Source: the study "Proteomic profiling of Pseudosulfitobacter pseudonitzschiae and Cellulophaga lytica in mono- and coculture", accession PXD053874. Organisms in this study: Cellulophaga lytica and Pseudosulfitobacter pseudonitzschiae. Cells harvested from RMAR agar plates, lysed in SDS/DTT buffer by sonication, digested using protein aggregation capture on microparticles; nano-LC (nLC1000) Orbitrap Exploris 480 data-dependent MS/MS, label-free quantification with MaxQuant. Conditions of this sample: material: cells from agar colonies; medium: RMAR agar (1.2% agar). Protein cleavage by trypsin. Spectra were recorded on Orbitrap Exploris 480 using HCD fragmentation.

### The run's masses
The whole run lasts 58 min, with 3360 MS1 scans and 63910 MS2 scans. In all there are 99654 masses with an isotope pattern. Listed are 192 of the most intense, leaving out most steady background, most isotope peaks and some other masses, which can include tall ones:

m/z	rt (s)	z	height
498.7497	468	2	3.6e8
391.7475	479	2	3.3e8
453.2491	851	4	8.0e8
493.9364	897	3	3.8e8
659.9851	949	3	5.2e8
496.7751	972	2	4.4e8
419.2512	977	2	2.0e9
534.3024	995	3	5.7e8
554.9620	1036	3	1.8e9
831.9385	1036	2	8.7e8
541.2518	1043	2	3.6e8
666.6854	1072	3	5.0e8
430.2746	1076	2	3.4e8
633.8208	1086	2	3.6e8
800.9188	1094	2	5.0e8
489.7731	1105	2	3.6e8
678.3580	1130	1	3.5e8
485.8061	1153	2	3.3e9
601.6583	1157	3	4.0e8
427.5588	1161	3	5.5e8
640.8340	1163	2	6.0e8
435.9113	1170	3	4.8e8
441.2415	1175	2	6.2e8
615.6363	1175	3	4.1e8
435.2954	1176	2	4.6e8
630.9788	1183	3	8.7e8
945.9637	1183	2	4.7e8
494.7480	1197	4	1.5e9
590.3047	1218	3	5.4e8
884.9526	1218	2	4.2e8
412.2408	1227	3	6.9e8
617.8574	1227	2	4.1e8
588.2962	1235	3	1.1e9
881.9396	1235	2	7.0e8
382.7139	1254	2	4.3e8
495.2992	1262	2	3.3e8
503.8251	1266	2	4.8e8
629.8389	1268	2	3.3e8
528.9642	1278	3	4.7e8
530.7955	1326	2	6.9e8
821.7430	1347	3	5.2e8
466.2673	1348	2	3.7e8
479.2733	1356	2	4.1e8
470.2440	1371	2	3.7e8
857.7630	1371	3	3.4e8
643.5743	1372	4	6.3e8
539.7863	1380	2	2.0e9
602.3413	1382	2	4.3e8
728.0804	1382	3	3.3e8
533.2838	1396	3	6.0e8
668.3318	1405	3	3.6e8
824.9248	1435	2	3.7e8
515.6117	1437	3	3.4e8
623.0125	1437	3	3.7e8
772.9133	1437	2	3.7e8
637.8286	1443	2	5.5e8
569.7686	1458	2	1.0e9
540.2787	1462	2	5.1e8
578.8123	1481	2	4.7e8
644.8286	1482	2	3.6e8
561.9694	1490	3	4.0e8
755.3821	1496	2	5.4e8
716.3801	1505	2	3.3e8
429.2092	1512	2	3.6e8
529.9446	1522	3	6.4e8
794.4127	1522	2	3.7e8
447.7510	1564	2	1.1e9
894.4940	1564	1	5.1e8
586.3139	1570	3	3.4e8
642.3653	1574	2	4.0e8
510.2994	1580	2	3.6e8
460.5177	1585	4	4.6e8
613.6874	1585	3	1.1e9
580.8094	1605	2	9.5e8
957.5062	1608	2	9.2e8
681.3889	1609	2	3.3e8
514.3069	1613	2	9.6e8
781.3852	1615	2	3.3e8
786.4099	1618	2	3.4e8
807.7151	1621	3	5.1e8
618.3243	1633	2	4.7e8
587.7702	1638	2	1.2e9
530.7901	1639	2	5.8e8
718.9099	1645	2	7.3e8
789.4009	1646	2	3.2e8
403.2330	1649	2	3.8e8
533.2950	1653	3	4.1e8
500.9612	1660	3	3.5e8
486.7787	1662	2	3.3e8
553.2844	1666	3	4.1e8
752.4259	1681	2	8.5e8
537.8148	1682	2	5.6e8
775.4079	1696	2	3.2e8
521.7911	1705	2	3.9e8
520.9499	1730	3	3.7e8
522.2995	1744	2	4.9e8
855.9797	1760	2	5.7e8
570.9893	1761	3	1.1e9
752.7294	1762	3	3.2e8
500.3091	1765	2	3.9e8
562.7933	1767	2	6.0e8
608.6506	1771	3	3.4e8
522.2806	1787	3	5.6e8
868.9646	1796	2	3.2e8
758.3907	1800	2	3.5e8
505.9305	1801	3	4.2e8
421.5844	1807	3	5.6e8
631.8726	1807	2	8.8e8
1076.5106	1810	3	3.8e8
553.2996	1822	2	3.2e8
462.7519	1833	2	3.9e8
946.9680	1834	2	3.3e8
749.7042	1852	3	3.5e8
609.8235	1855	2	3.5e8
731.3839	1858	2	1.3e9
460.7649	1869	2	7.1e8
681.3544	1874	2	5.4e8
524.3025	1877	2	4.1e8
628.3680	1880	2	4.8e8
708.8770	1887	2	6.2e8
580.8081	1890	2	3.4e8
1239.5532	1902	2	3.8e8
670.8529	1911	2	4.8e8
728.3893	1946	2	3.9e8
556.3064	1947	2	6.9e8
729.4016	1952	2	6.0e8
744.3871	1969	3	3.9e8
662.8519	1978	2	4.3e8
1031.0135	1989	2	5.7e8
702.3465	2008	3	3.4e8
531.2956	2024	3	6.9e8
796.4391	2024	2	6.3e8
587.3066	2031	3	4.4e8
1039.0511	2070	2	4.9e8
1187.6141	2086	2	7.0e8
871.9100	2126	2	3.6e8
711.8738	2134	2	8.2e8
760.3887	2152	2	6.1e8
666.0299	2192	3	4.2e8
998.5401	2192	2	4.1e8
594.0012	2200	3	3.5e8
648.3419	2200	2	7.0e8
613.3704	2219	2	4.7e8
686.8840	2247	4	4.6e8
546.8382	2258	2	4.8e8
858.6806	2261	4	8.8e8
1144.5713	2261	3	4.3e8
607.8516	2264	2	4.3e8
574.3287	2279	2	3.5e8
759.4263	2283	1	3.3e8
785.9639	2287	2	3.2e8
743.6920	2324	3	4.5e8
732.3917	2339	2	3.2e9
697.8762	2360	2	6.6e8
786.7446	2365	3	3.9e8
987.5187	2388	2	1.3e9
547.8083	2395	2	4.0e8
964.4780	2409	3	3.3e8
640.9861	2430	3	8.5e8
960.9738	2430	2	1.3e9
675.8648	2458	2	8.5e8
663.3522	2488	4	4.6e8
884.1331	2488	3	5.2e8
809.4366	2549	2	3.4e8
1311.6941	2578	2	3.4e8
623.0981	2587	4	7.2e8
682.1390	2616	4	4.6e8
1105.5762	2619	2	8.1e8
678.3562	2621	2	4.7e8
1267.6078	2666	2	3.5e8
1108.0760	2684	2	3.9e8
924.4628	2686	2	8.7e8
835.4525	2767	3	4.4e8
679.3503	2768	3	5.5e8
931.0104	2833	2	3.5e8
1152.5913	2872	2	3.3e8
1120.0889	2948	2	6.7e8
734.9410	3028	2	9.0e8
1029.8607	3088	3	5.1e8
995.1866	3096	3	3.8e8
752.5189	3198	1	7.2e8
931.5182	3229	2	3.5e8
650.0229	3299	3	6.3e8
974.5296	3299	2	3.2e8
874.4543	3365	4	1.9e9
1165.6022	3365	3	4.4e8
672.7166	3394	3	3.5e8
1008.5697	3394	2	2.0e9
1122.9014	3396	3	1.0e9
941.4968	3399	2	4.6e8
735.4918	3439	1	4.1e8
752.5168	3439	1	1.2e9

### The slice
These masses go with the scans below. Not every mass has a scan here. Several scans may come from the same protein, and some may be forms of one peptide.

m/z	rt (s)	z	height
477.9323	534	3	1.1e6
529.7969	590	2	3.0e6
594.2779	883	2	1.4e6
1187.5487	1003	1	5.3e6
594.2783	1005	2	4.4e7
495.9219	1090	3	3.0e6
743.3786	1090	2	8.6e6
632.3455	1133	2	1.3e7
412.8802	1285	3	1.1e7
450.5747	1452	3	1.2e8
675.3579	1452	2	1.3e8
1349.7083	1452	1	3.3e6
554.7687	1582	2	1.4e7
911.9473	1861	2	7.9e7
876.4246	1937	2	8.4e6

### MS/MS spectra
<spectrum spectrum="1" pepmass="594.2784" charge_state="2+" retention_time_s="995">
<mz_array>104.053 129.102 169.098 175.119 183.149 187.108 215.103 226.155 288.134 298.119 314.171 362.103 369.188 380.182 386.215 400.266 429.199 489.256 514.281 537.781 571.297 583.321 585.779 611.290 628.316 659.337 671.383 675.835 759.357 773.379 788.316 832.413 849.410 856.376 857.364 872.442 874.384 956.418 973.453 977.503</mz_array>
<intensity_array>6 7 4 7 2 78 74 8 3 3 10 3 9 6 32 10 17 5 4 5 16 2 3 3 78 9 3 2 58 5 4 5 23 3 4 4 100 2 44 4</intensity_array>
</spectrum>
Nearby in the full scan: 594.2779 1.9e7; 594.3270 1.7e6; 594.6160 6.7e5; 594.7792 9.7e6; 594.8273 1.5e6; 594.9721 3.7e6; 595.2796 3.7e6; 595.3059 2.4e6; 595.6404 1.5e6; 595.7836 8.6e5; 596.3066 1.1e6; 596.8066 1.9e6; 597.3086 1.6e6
Proposed sequence: DVVDMGGQPNR (99%)
Source protein: Integral membrane protein CcmA involved in cell shape determination (Celly_1385, F0RHU8)
Peak identities: {"104.053": "Imm-M", "175.119": "y1", "187.108": "a2", "215.103": "b2", "314.171": "b3", "369.188": "y3-NH3", "380.182": "y7^2+", "386.215": "y3", "429.199": "b4", "571.297": "y5", "611.290": "y6-NH3", "628.316": "y6", "759.357": "y7", "856.376": "y8-H2O", "857.364": "y8-NH3", "874.384": "y8", "956.418": "y9-NH3", "973.453": "y9"}

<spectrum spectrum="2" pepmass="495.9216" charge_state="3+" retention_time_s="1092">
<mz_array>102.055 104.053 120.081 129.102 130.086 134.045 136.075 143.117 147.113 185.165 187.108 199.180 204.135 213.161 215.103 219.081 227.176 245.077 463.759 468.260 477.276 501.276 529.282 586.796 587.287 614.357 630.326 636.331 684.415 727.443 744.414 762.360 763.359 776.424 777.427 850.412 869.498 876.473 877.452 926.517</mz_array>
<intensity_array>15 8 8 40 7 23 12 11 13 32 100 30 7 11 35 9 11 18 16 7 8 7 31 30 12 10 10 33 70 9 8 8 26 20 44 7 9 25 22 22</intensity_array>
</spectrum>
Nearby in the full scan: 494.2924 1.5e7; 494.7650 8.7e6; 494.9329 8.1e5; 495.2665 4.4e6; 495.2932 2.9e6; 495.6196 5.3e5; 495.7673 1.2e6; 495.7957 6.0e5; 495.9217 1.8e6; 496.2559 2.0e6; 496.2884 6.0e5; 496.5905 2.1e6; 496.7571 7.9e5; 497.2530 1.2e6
Compared with scan 1, the neutral mass is about 298.20 Da heavier. Recurring here: scan 1's b2. Shifted by that mass, divided by the ion's charge: that scan's y3 to 684.415 (y6 here), y5 to 869.498 (y8 here), y6 to 926.517 (y9 here), y7^2+ to 529.282 (y10^2+ here).
Proposed sequence: DVVDMGGQPNRIGK (99%)
Source protein: Integral membrane protein CcmA involved in cell shape determination (Celly_1385, F0RHU8)
Peak identities: {"104.053": "Imm-M", "129.102": "y1-H2O", "130.086": "y1-NH3", "147.113": "y1", "187.108": "a2", "204.135": "y2", "215.103": "b2", "463.759": "y9^2+", "529.282": "y10^2+", "586.796": "y11^2+", "636.331": "y12^2+", "684.415": "y6", "869.498": "y8", "926.517": "y9"}

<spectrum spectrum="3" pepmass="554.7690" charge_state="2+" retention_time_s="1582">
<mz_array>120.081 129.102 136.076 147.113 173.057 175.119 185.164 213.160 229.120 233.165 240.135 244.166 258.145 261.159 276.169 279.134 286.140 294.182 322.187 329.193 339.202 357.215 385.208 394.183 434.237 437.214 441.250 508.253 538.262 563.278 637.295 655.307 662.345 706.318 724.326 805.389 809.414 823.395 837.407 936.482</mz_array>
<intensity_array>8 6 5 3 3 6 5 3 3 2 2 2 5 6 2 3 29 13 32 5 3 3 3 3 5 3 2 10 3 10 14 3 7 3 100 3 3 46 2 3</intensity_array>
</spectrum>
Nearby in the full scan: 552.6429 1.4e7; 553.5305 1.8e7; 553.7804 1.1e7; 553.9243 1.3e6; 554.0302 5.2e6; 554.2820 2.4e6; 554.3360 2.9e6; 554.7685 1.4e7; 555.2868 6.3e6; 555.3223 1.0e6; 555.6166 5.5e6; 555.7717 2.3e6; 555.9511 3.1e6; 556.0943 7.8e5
Proposed sequence: GDIVSEADFR (99%)
Source protein: Integral membrane protein CcmA involved in cell shape determination (Celly_1385, F0RHU8)
Peak identities: {"120.081": "Imm-F", "173.057": "b2", "175.119": "y1", "185.164": "internal-IV-CO", "213.160": "internal-IV", "229.120": "internal-DI", "258.145": "a3", "286.140": "b3", "322.187": "y2", "357.215": "a4", "385.208": "b4", "437.214": "y3", "508.253": "y4", "637.295": "y5", "706.318": "y6-H2O", "724.326": "y6", "805.389": "y7-H2O", "823.395": "y7", "936.482": "y8"}
Probably mixed in: AKNEPDISFVESATR (3+), giving y2 276.169, y4 434.237, y5 563.278, b6 655.307, y6 662.345, y7 809.414

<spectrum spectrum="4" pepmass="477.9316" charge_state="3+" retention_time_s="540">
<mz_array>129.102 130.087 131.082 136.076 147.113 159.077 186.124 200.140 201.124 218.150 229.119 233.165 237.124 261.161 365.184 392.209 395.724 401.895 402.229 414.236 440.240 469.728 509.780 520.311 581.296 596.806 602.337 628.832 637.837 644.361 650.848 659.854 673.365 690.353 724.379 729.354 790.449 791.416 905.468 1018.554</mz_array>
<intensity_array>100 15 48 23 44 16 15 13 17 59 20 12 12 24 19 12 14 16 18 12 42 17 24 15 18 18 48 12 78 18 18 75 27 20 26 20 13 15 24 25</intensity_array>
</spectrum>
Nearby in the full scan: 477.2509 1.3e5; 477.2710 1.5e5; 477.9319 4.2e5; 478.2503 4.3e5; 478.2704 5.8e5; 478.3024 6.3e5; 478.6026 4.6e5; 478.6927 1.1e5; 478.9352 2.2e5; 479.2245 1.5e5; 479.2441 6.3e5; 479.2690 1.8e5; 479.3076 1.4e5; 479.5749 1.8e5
Proposed sequence: IDGKLDGNVKTSGK (99%)
Source protein: Integral membrane protein CcmA involved in cell shape determination (Celly_1385, F0RHU8)
Peak identities: {"129.102": "y1-H2O", "130.087": "y1-NH3", "147.113": "y1", "186.124": "y2-H2O", "201.124": "a2", "229.119": "b2", "392.209": "y4", "395.724": "y8^2+", "401.895": "y12^3+", "402.229": "y12^3+ isotope", "414.236": "b4", "440.240": "y13^3+", "509.780": "y10^2+", "520.311": "y5", "602.337": "y12^2+", "650.848": "y13-H2O^2+", "659.854": "y13^2+", "790.449": "y8", "905.468": "y9", "1018.554": "y10"}

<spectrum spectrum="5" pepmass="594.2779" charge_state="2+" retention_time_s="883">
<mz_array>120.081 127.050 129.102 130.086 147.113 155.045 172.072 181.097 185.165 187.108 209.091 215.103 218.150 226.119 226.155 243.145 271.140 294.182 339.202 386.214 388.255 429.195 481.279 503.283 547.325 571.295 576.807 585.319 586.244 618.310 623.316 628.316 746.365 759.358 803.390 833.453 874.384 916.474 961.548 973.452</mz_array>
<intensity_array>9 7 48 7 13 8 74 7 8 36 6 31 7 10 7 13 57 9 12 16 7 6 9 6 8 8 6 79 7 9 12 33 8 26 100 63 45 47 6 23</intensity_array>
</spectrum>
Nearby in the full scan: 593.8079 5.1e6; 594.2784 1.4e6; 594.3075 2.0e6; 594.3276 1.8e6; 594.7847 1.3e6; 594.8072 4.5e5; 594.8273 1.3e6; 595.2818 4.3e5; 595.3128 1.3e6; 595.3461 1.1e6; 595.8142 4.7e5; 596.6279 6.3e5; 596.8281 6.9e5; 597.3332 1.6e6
The same precursor as scan 1, but 2 min earlier. Shared peaks include that scan's b2, b4, y3, y5, y6, y7, y8 and y9.
Proposed sequence: DVVDMGGQPNR (99%)
Source protein: Integral membrane protein CcmA involved in cell shape determination (Celly_1385, F0RHU8)
Peak identities: {"187.108": "a2", "215.103": "b2", "386.214": "y3", "429.195": "b4", "571.295": "y5", "628.316": "y6", "759.358": "y7", "874.384": "y8", "973.452": "y9"}
Probably mixed in: GNVIGQDDAVAK (2+), giving y1 147.113, b2 172.072, y2 218.150, b3 271.140, y4 388.255, y5 503.283, y6 618.310, y7 746.365, y8 803.390, y9 916.474

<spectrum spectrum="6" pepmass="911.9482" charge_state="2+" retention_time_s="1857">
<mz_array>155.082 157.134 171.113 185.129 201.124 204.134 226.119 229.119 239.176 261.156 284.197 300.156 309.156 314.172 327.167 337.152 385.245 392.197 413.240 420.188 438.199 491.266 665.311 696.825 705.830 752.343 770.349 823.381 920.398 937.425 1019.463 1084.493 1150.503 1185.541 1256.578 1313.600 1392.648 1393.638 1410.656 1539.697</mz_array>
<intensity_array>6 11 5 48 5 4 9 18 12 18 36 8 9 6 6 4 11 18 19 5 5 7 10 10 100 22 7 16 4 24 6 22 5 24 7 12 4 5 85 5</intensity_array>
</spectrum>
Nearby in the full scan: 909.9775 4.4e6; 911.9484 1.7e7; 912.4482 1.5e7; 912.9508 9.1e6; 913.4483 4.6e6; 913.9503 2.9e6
Proposed sequence: LAVEPGATFNASC[+71.0371]VMGGK (90%)
Source protein: Integral membrane protein CcmA involved in cell shape determination (Celly_1385, F0RHU8)
Peak identities: {"155.082": "internal-PG", "157.134": "a2", "171.113": "internal-AV", "185.129": "b2", "201.124": "internal-VE-CO", "204.134": "y2", "226.119": "internal-PGA", "229.119": "internal-VE", "261.156": "y3", "284.197": "b3", "300.156": "internal-AVE", "327.167": "internal-PGAT", "385.245": "a4", "392.197": "y4", "413.240": "b4", "420.188": "internal-FNAS", "491.266": "y5", "665.311": "y6", "696.825": "y14-H2O^2+", "705.830": "y14^2+", "752.343": "y7", "770.349": "y15^2+", "823.381": "y8", "920.398": "y9-NH3", "937.425": "y9", "1084.493": "y10", "1185.541": "y11", "1256.578": "y12", "1313.600": "y13", "1392.648": "y14-H2O", "1393.638": "y14-NH3", "1410.656": "y14", "1539.697": "y15"}

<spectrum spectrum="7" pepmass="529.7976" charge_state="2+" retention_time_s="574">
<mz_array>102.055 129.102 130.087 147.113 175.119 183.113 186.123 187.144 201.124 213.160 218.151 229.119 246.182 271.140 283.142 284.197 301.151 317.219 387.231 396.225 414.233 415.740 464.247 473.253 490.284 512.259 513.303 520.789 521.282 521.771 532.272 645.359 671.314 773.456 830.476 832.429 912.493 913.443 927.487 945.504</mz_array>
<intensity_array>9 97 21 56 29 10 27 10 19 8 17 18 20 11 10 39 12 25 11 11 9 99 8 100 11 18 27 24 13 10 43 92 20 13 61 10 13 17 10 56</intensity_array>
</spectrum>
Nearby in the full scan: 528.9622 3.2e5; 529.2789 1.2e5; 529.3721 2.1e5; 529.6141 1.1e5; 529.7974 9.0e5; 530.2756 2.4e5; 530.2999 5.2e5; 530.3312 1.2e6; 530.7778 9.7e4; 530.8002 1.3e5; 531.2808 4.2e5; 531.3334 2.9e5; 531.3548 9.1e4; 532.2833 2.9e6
Compared with scan 4, this peptide measures about 373.19 Da lighter. The peaks in common include that scan's b2, b4 and y1. Shifted by that mass, divided by the ion's charge: scan 4's y9 to 532.272 (y5 here), y10 to 645.359 (y6 here), y12^2+ to 415.740 (y8^2+ here), y13^2+ to 473.253 (y9^2+ here).
Proposed sequence: IDGKLDGNVK (99%)
Source protein: Integral membrane protein CcmA involved in cell shape determination (Celly_1385, F0RHU8)
Peak identities: {"129.102": "y1-H2O", "130.087": "y1-NH3", "147.113": "y1", "186.123": "internal-GK", "201.124": "a2", "229.119": "b2", "246.182": "y2", "271.140": "internal-GNV", "301.151": "internal-DGK", "387.231": "y7^2+", "396.225": "b4-H2O", "414.233": "b4", "415.740": "y8^2+", "464.247": "y9-H2O^2+", "473.253": "y9^2+", "520.789": "precursor-H2O^2+", "521.282": "precursor-NH3^2+", "532.272": "y5", "645.359": "y6", "773.456": "y7", "830.476": "y8", "912.493": "b9", "927.487": "y9-H2O", "945.504": "y9"}

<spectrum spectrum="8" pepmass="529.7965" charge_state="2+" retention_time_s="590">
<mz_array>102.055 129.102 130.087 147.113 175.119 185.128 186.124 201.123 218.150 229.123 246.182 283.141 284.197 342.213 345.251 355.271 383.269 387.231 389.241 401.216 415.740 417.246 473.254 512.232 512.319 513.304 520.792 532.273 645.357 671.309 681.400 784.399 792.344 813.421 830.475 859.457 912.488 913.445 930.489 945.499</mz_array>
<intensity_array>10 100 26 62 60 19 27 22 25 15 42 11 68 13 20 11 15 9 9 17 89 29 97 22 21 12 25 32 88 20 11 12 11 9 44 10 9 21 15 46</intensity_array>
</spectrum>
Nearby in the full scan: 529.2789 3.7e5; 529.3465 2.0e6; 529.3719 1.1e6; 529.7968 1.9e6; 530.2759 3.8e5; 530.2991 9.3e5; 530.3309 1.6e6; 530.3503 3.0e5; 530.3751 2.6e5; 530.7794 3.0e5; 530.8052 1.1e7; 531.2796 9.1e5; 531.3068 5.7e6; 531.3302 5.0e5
The same precursor as scan 7 and at about the same time. The peaks in common include scan 7's y2, y5, y6, y7^2+, y8, y8^2+, y9 and y9^2+.
Proposed sequence: IDGKLDGNVK (99%)
Source protein: Integral membrane protein CcmA involved in cell shape determination (Celly_1385, F0RHU8)
Peak identities: {"129.102": "y1-H2O", "130.087": "y1-NH3", "147.113": "y1", "186.124": "internal-GK", "201.123": "a2", "246.182": "y2", "342.213": "y3-H2O", "387.231": "y7^2+", "415.740": "y8^2+", "417.246": "y4", "473.254": "y9^2+", "520.792": "precursor-H2O^2+", "532.273": "y5", "645.357": "y6", "830.475": "y8", "912.488": "b9", "945.499": "y9"}
Probably mixed in: NLRGDDLEK (2+), giving y3 389.241, b6 671.309, b7 784.399, b8 913.445

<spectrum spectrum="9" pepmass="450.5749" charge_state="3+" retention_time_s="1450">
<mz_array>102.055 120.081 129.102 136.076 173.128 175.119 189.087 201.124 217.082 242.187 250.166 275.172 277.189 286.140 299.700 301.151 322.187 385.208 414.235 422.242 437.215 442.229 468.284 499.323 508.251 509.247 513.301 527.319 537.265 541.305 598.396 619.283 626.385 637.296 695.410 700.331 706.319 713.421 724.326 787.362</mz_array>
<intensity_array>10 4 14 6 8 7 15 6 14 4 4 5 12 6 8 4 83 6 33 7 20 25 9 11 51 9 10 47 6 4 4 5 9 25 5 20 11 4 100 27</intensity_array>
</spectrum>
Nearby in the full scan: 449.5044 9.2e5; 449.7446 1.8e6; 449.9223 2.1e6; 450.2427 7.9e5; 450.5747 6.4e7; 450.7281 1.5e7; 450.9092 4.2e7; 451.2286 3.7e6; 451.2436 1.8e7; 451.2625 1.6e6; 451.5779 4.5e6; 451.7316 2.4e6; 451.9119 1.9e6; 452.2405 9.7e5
Compared with scan 3, this peptide measures about 241.18 Da heavier. Recurring here: scan 3's y1, y2, y3, y4, y5 and y6. Shifted by that mass: that scan's b2 to 414.235 (b4 here), b3 to 527.319 (b5 here), b4 to 626.385 (b6 here).
Proposed sequence: IKGDIVSEADFR (99%)
Source protein: Integral membrane protein CcmA involved in cell shape determination (Celly_1385, F0RHU8)
Peak identities: {"102.055": "Imm-E", "120.081": "Imm-F", "175.119": "y1", "189.087": "internal-SE-CO", "217.082": "internal-SE", "242.187": "b2", "286.140": "internal-GDI", "301.151": "internal-KGD", "322.187": "y2", "385.208": "internal-GDIV", "414.235": "b4", "437.215": "y3", "499.323": "a5", "508.251": "y4", "527.319": "b5", "598.396": "a6", "619.283": "y5-H2O", "626.385": "b6", "637.296": "y5", "695.410": "b7-H2O", "706.319": "y6-H2O", "713.421": "b7", "724.326": "y6"}
Probably mixed in: LSYDFAGK (2+), giving b2 201.124, y3 275.172, y4 422.242, y5 537.265, y6 700.331, y7 787.362

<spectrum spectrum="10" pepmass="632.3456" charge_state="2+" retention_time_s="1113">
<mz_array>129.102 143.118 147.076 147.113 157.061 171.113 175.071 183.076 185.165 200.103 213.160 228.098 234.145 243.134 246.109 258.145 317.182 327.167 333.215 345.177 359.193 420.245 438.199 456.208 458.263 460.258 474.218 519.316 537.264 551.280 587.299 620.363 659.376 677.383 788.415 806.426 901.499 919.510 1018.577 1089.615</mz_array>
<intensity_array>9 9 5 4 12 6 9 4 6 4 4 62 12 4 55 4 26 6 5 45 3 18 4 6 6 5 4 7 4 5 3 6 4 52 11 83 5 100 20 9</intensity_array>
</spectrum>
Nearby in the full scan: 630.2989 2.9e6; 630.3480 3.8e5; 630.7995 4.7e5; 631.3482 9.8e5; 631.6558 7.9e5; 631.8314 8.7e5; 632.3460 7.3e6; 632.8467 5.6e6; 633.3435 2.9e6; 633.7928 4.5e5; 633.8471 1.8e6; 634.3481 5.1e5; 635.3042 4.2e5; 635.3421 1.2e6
Proposed sequence: SSAVIEGTVSVSK (99%)
Source protein: Integral membrane protein CcmA involved in cell shape determination (Celly_1385, F0RHU8)
Peak identities: {"129.102": "y1-H2O", "143.118": "internal-AV-CO", "147.076": "a2", "147.113": "y1", "157.061": "b2-H2O", "171.113": "internal-AV", "175.071": "b2", "185.165": "internal-VI-CO", "213.160": "internal-VI", "228.098": "b3-H2O", "234.145": "y2", "243.134": "internal-IE", "246.109": "b3", "258.145": "internal-SAV", "317.182": "a4", "327.167": "b4-H2O", "333.215": "y3", "345.177": "b4", "420.245": "y4", "458.263": "b5", "460.258": "y9^2+", "519.316": "y5", "587.299": "b6", "620.363": "y6", "659.376": "y7-H2O", "677.383": "y7", "788.415": "y8-H2O", "806.426": "y8", "901.499": "y9-H2O", "919.510": "y9", "1018.577": "y10", "1089.615": "y11"}

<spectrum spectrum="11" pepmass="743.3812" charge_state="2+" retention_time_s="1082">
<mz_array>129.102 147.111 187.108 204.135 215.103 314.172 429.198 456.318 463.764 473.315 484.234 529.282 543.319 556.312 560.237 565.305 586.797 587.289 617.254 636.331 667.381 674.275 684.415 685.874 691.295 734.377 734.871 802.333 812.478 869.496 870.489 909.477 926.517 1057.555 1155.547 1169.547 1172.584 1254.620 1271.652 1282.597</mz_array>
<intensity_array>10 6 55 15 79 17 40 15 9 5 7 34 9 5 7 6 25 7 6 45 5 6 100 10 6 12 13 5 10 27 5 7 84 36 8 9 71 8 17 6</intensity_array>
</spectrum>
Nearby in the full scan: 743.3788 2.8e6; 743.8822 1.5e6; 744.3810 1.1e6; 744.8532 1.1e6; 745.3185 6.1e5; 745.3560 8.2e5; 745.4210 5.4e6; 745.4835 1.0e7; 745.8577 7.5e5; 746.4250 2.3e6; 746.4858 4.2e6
Same neutral mass as scan 2, in a different charge state and at about the same time. The peaks in common include that scan's y2, y6, y8, y9, y9^2+, y10^2+, y11^2+ and y12^2+.
Proposed sequence: DVVDMGGQPNRIGK (99%)
Source protein: Integral membrane protein CcmA involved in cell shape determination (Celly_1385, F0RHU8)
Peak identities: {"129.102": "y1-H2O", "147.111": "y1", "187.108": "a2", "204.135": "y2", "215.103": "b2", "314.172": "b3", "429.198": "b4", "463.764": "y9^2+", "473.315": "y4", "529.282": "y10^2+", "560.237": "b5", "586.797": "y11^2+", "617.254": "b6", "636.331": "y12^2+", "667.381": "y6-NH3", "674.275": "b7", "684.415": "y6", "734.377": "precursor-H2O^2+", "734.871": "precursor-NH3^2+", "802.333": "b8", "812.478": "y7", "869.496": "y8", "926.517": "y9", "1057.555": "y10", "1155.547": "y11-NH3", "1169.547": "b11", "1172.584": "y11", "1254.620": "y12-NH3", "1271.652": "y12"}

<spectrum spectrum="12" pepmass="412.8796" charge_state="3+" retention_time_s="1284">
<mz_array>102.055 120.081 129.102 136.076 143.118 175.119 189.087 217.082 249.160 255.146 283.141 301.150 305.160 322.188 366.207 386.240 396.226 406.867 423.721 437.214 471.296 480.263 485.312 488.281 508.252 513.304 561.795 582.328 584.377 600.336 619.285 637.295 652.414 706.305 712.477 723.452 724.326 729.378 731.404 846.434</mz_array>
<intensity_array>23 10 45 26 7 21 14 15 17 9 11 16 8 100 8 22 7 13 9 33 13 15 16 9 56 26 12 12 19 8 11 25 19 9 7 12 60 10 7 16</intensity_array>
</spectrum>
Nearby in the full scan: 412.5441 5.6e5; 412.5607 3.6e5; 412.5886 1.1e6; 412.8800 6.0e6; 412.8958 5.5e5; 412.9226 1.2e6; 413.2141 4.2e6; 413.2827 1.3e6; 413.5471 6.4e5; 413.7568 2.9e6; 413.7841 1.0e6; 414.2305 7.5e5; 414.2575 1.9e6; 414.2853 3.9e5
Compared with scan 9, this peptide measures about 113.09 Da lighter. The peaks in common include scan 9's y1, y2, y3, y4, y5 and y6. Moved by the same mass: that scan's b4 to 301.150 (b3 here), b6 to 513.304 (b5 here), b7 to 600.336 (b6 here).
Proposed sequence: KGDIVSEADFR (99%)
Source protein: Integral membrane protein CcmA involved in cell shape determination (Celly_1385, F0RHU8)
Peak identities: {"102.055": "Imm-E", "120.081": "Imm-F", "175.119": "y1", "189.087": "internal-SE-CO", "217.082": "internal-SE", "283.141": "b3-H2O", "301.150": "b3", "305.160": "y2-NH3", "322.188": "y2", "396.226": "b4-H2O", "437.214": "y3", "485.312": "a5", "508.252": "y4", "513.304": "b5", "582.328": "b6-H2O", "600.336": "b6", "619.285": "y5-H2O", "637.295": "y5", "724.326": "y6", "729.378": "b7"}

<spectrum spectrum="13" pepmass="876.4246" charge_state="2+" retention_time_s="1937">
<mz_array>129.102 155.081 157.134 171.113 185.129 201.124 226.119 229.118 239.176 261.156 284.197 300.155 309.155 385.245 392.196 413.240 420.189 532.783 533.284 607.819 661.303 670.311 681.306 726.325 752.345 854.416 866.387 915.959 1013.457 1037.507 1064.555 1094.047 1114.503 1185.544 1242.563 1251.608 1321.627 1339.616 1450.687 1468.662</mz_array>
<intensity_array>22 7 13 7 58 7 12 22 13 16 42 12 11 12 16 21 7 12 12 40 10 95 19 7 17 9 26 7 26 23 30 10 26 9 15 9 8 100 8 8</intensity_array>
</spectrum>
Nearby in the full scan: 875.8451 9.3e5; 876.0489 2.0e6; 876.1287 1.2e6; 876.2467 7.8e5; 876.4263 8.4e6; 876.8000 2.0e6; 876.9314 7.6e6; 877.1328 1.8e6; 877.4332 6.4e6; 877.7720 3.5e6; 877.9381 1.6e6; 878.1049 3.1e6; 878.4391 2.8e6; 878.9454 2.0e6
Relative to scan 6, the neutral mass is about 71.05 Da lighter. Recurring here: scan 6's b2, b3, b4, y3 and y4. Shifted by that mass: that scan's y7 to 681.306, y8 to 752.345, y9 to 866.387, y10 to 1013.457, y11 to 1114.503.
Proposed sequence: LAVEPGATFNASCVMGGK (90%)
Source protein: Integral membrane protein CcmA involved in cell shape determination (Celly_1385, F0RHU8)
Peak identities: {"129.102": "y1-H2O", "155.081": "internal-PG", "157.134": "a2", "171.113": "internal-AV", "185.129": "b2", "201.124": "internal-VE-CO", "226.119": "internal-PGA", "229.118": "internal-VE", "261.156": "y3", "284.197": "b3", "300.155": "internal-AVE", "385.245": "a4", "392.196": "y4", "413.240": "b4", "420.189": "internal-FNAS", "661.303": "y14-H2O^2+", "670.311": "y14^2+", "681.306": "y7", "726.325": "y15-NH3^2+", "752.345": "y8", "866.387": "y9", "1013.457": "y10", "1114.503": "y11", "1185.544": "y12", "1242.563": "y13", "1339.616": "y14", "1468.662": "y15"}

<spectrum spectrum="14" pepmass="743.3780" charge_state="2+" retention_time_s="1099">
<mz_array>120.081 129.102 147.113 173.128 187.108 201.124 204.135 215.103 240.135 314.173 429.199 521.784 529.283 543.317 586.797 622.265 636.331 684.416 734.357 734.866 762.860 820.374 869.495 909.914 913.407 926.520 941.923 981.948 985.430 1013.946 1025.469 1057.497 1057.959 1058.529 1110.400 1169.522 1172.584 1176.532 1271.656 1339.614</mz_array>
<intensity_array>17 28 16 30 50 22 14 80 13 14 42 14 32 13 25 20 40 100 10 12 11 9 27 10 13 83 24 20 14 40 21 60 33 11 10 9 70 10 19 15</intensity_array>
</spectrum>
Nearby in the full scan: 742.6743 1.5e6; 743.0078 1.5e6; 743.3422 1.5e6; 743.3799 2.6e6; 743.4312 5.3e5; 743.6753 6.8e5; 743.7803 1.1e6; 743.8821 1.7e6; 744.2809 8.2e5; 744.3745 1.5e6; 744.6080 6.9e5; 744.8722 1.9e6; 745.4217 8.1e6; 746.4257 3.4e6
The same neutral mass as scan 2, at another charge and at about the same time. Shared peaks include that scan's y1, y2, y6, y8, y9, y10^2+, y11^2+ and y12^2+.
Proposed sequence: DVVDMGGQPNRIGK (99%)
Source protein: Integral membrane protein CcmA involved in cell shape determination (Celly_1385, F0RHU8)
Peak identities: {"129.102": "y1-H2O", "147.113": "y1", "187.108": "a2", "204.135": "y2", "215.103": "b2", "314.173": "b3", "429.199": "b4", "529.283": "y10^2+", "586.797": "y11^2+", "636.331": "y12^2+", "684.416": "y6", "734.866": "precursor-NH3^2+", "869.495": "y8", "926.520": "y9", "1172.584": "y11", "1271.656": "y12"}

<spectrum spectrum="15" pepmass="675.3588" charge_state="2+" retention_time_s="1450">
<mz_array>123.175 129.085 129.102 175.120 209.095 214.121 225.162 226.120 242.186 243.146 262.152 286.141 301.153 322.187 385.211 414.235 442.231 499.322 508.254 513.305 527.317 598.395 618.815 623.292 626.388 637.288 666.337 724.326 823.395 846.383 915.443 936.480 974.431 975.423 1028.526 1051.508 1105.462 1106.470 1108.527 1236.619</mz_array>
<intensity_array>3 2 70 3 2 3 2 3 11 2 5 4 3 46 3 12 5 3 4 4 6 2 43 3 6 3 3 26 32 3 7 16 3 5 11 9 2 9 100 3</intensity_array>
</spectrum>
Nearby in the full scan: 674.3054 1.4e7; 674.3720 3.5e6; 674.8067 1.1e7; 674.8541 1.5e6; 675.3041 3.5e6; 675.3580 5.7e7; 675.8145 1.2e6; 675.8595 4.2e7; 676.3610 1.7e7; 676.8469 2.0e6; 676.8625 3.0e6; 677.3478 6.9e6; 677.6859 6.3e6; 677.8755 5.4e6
The same neutral mass as scan 9, in a different charge state and at about the same time. The peaks in common include scan 9's b4, b5, b6, y1, y2, y4, y5 and y6.
Proposed sequence: IKGDIVSEADFR (99%)
Source protein: Integral membrane protein CcmA involved in cell shape determination (Celly_1385, F0RHU8)
Peak identities: {"175.120": "y1", "225.162": "b2-NH3", "242.186": "b2", "286.141": "internal-GDI", "301.153": "internal-KGD", "322.187": "y2", "385.211": "internal-GDIV", "414.235": "b4", "499.322": "a5", "508.254": "y4", "527.317": "b5", "598.395": "a6", "618.815": "y11^2+", "626.388": "b6", "637.288": "y5", "724.326": "y6", "823.395": "y7", "936.480": "y8", "1028.526": "b10", "1051.508": "y9", "1108.527": "y10", "1236.619": "y11"}

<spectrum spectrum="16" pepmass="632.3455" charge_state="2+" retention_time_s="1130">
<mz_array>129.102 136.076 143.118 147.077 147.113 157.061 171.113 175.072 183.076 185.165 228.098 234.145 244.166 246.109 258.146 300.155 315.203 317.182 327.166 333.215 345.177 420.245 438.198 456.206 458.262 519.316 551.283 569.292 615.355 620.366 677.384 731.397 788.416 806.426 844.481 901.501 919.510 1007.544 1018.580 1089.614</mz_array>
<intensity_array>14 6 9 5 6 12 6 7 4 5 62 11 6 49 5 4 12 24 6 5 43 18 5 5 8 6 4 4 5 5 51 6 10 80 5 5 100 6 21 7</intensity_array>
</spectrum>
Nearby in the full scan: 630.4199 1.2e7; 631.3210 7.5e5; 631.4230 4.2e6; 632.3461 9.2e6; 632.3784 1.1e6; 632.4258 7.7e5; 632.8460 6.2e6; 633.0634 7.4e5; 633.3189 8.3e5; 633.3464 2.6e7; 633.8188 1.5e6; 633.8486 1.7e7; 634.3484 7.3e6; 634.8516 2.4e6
The same precursor as scan 10 and at about the same time. Shared peaks include that scan's y4, y5, y6, y7, y8, y9, y10 and y11.
Proposed sequence: SSAVIEGTVSVSK (99%)
Source protein: Integral membrane protein CcmA involved in cell shape determination (Celly_1385, F0RHU8)
Peak identities: {"129.102": "y1-H2O", "143.118": "internal-AV-CO", "147.077": "a2", "147.113": "y1", "157.061": "b2-H2O", "171.113": "internal-AV", "175.072": "b2", "228.098": "b3-H2O", "234.145": "y2", "246.109": "b3", "258.146": "internal-SAV", "300.155": "internal-IEG", "315.203": "y3-H2O", "317.182": "a4", "327.166": "b4-H2O", "333.215": "y3", "345.177": "b4", "420.245": "y4", "458.262": "b5", "519.316": "y5", "569.292": "b6-H2O", "620.366": "y6", "677.384": "y7", "788.416": "y8-H2O", "806.426": "y8", "901.501": "y9-H2O", "919.510": "y9", "1018.580": "y10", "1089.614": "y11"}

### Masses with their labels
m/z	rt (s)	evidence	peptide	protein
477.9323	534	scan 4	IDGKLDGNVKTSGK	Integral membrane protein CcmA involved in cell shape determination (F0RHU8)
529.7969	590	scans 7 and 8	IDGKLDGNVK	Integral membrane protein CcmA involved in cell shape determination (F0RHU8)
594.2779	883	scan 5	DVVDMGGQPNR	Integral membrane protein CcmA involved in cell shape determination (F0RHU8)
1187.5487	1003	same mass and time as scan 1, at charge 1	DVVDMGGQPNR	Integral membrane protein CcmA involved in cell shape determination (F0RHU8)
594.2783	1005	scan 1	DVVDMGGQPNR	Integral membrane protein CcmA involved in cell shape determination (F0RHU8)
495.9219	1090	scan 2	DVVDMGGQPNRIGK	Integral membrane protein CcmA involved in cell shape determination (F0RHU8)
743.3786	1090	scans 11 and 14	DVVDMGGQPNRIGK	Integral membrane protein CcmA involved in cell shape determination (F0RHU8)
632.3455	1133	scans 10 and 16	SSAVIEGTVSVSK	Integral membrane protein CcmA involved in cell shape determination (F0RHU8)
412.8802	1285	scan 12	KGDIVSEADFR	Integral membrane protein CcmA involved in cell shape determination (F0RHU8)
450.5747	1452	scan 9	IKGDIVSEADFR	Integral membrane protein CcmA involved in cell shape determination (F0RHU8)
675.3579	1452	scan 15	IKGDIVSEADFR	Integral membrane protein CcmA involved in cell shape determination (F0RHU8)
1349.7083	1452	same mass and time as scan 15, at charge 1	IKGDIVSEADFR	Integral membrane protein CcmA involved in cell shape determination (F0RHU8)
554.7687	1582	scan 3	GDIVSEADFR	Integral membrane protein CcmA involved in cell shape determination (F0RHU8)
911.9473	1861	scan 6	LAVEPGATFNASC[+71.0371]VMGGK	Integral membrane protein CcmA involved in cell shape determination (F0RHU8)
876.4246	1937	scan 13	LAVEPGATFNASCVMGGK	Integral membrane protein CcmA involved in cell shape determination (F0RHU8)

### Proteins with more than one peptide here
- Scans 1, 2, 3, 4, 5, 6, 7, 8, 9, 10, 11, 12, 13, 14, 15 and 16: 9 peptides of Integral membrane protein CcmA involved in cell shape determination (Celly_1385, F0RHU8). These scans cover residues 10-23, 27-52 and 90-120 of its 139 residues.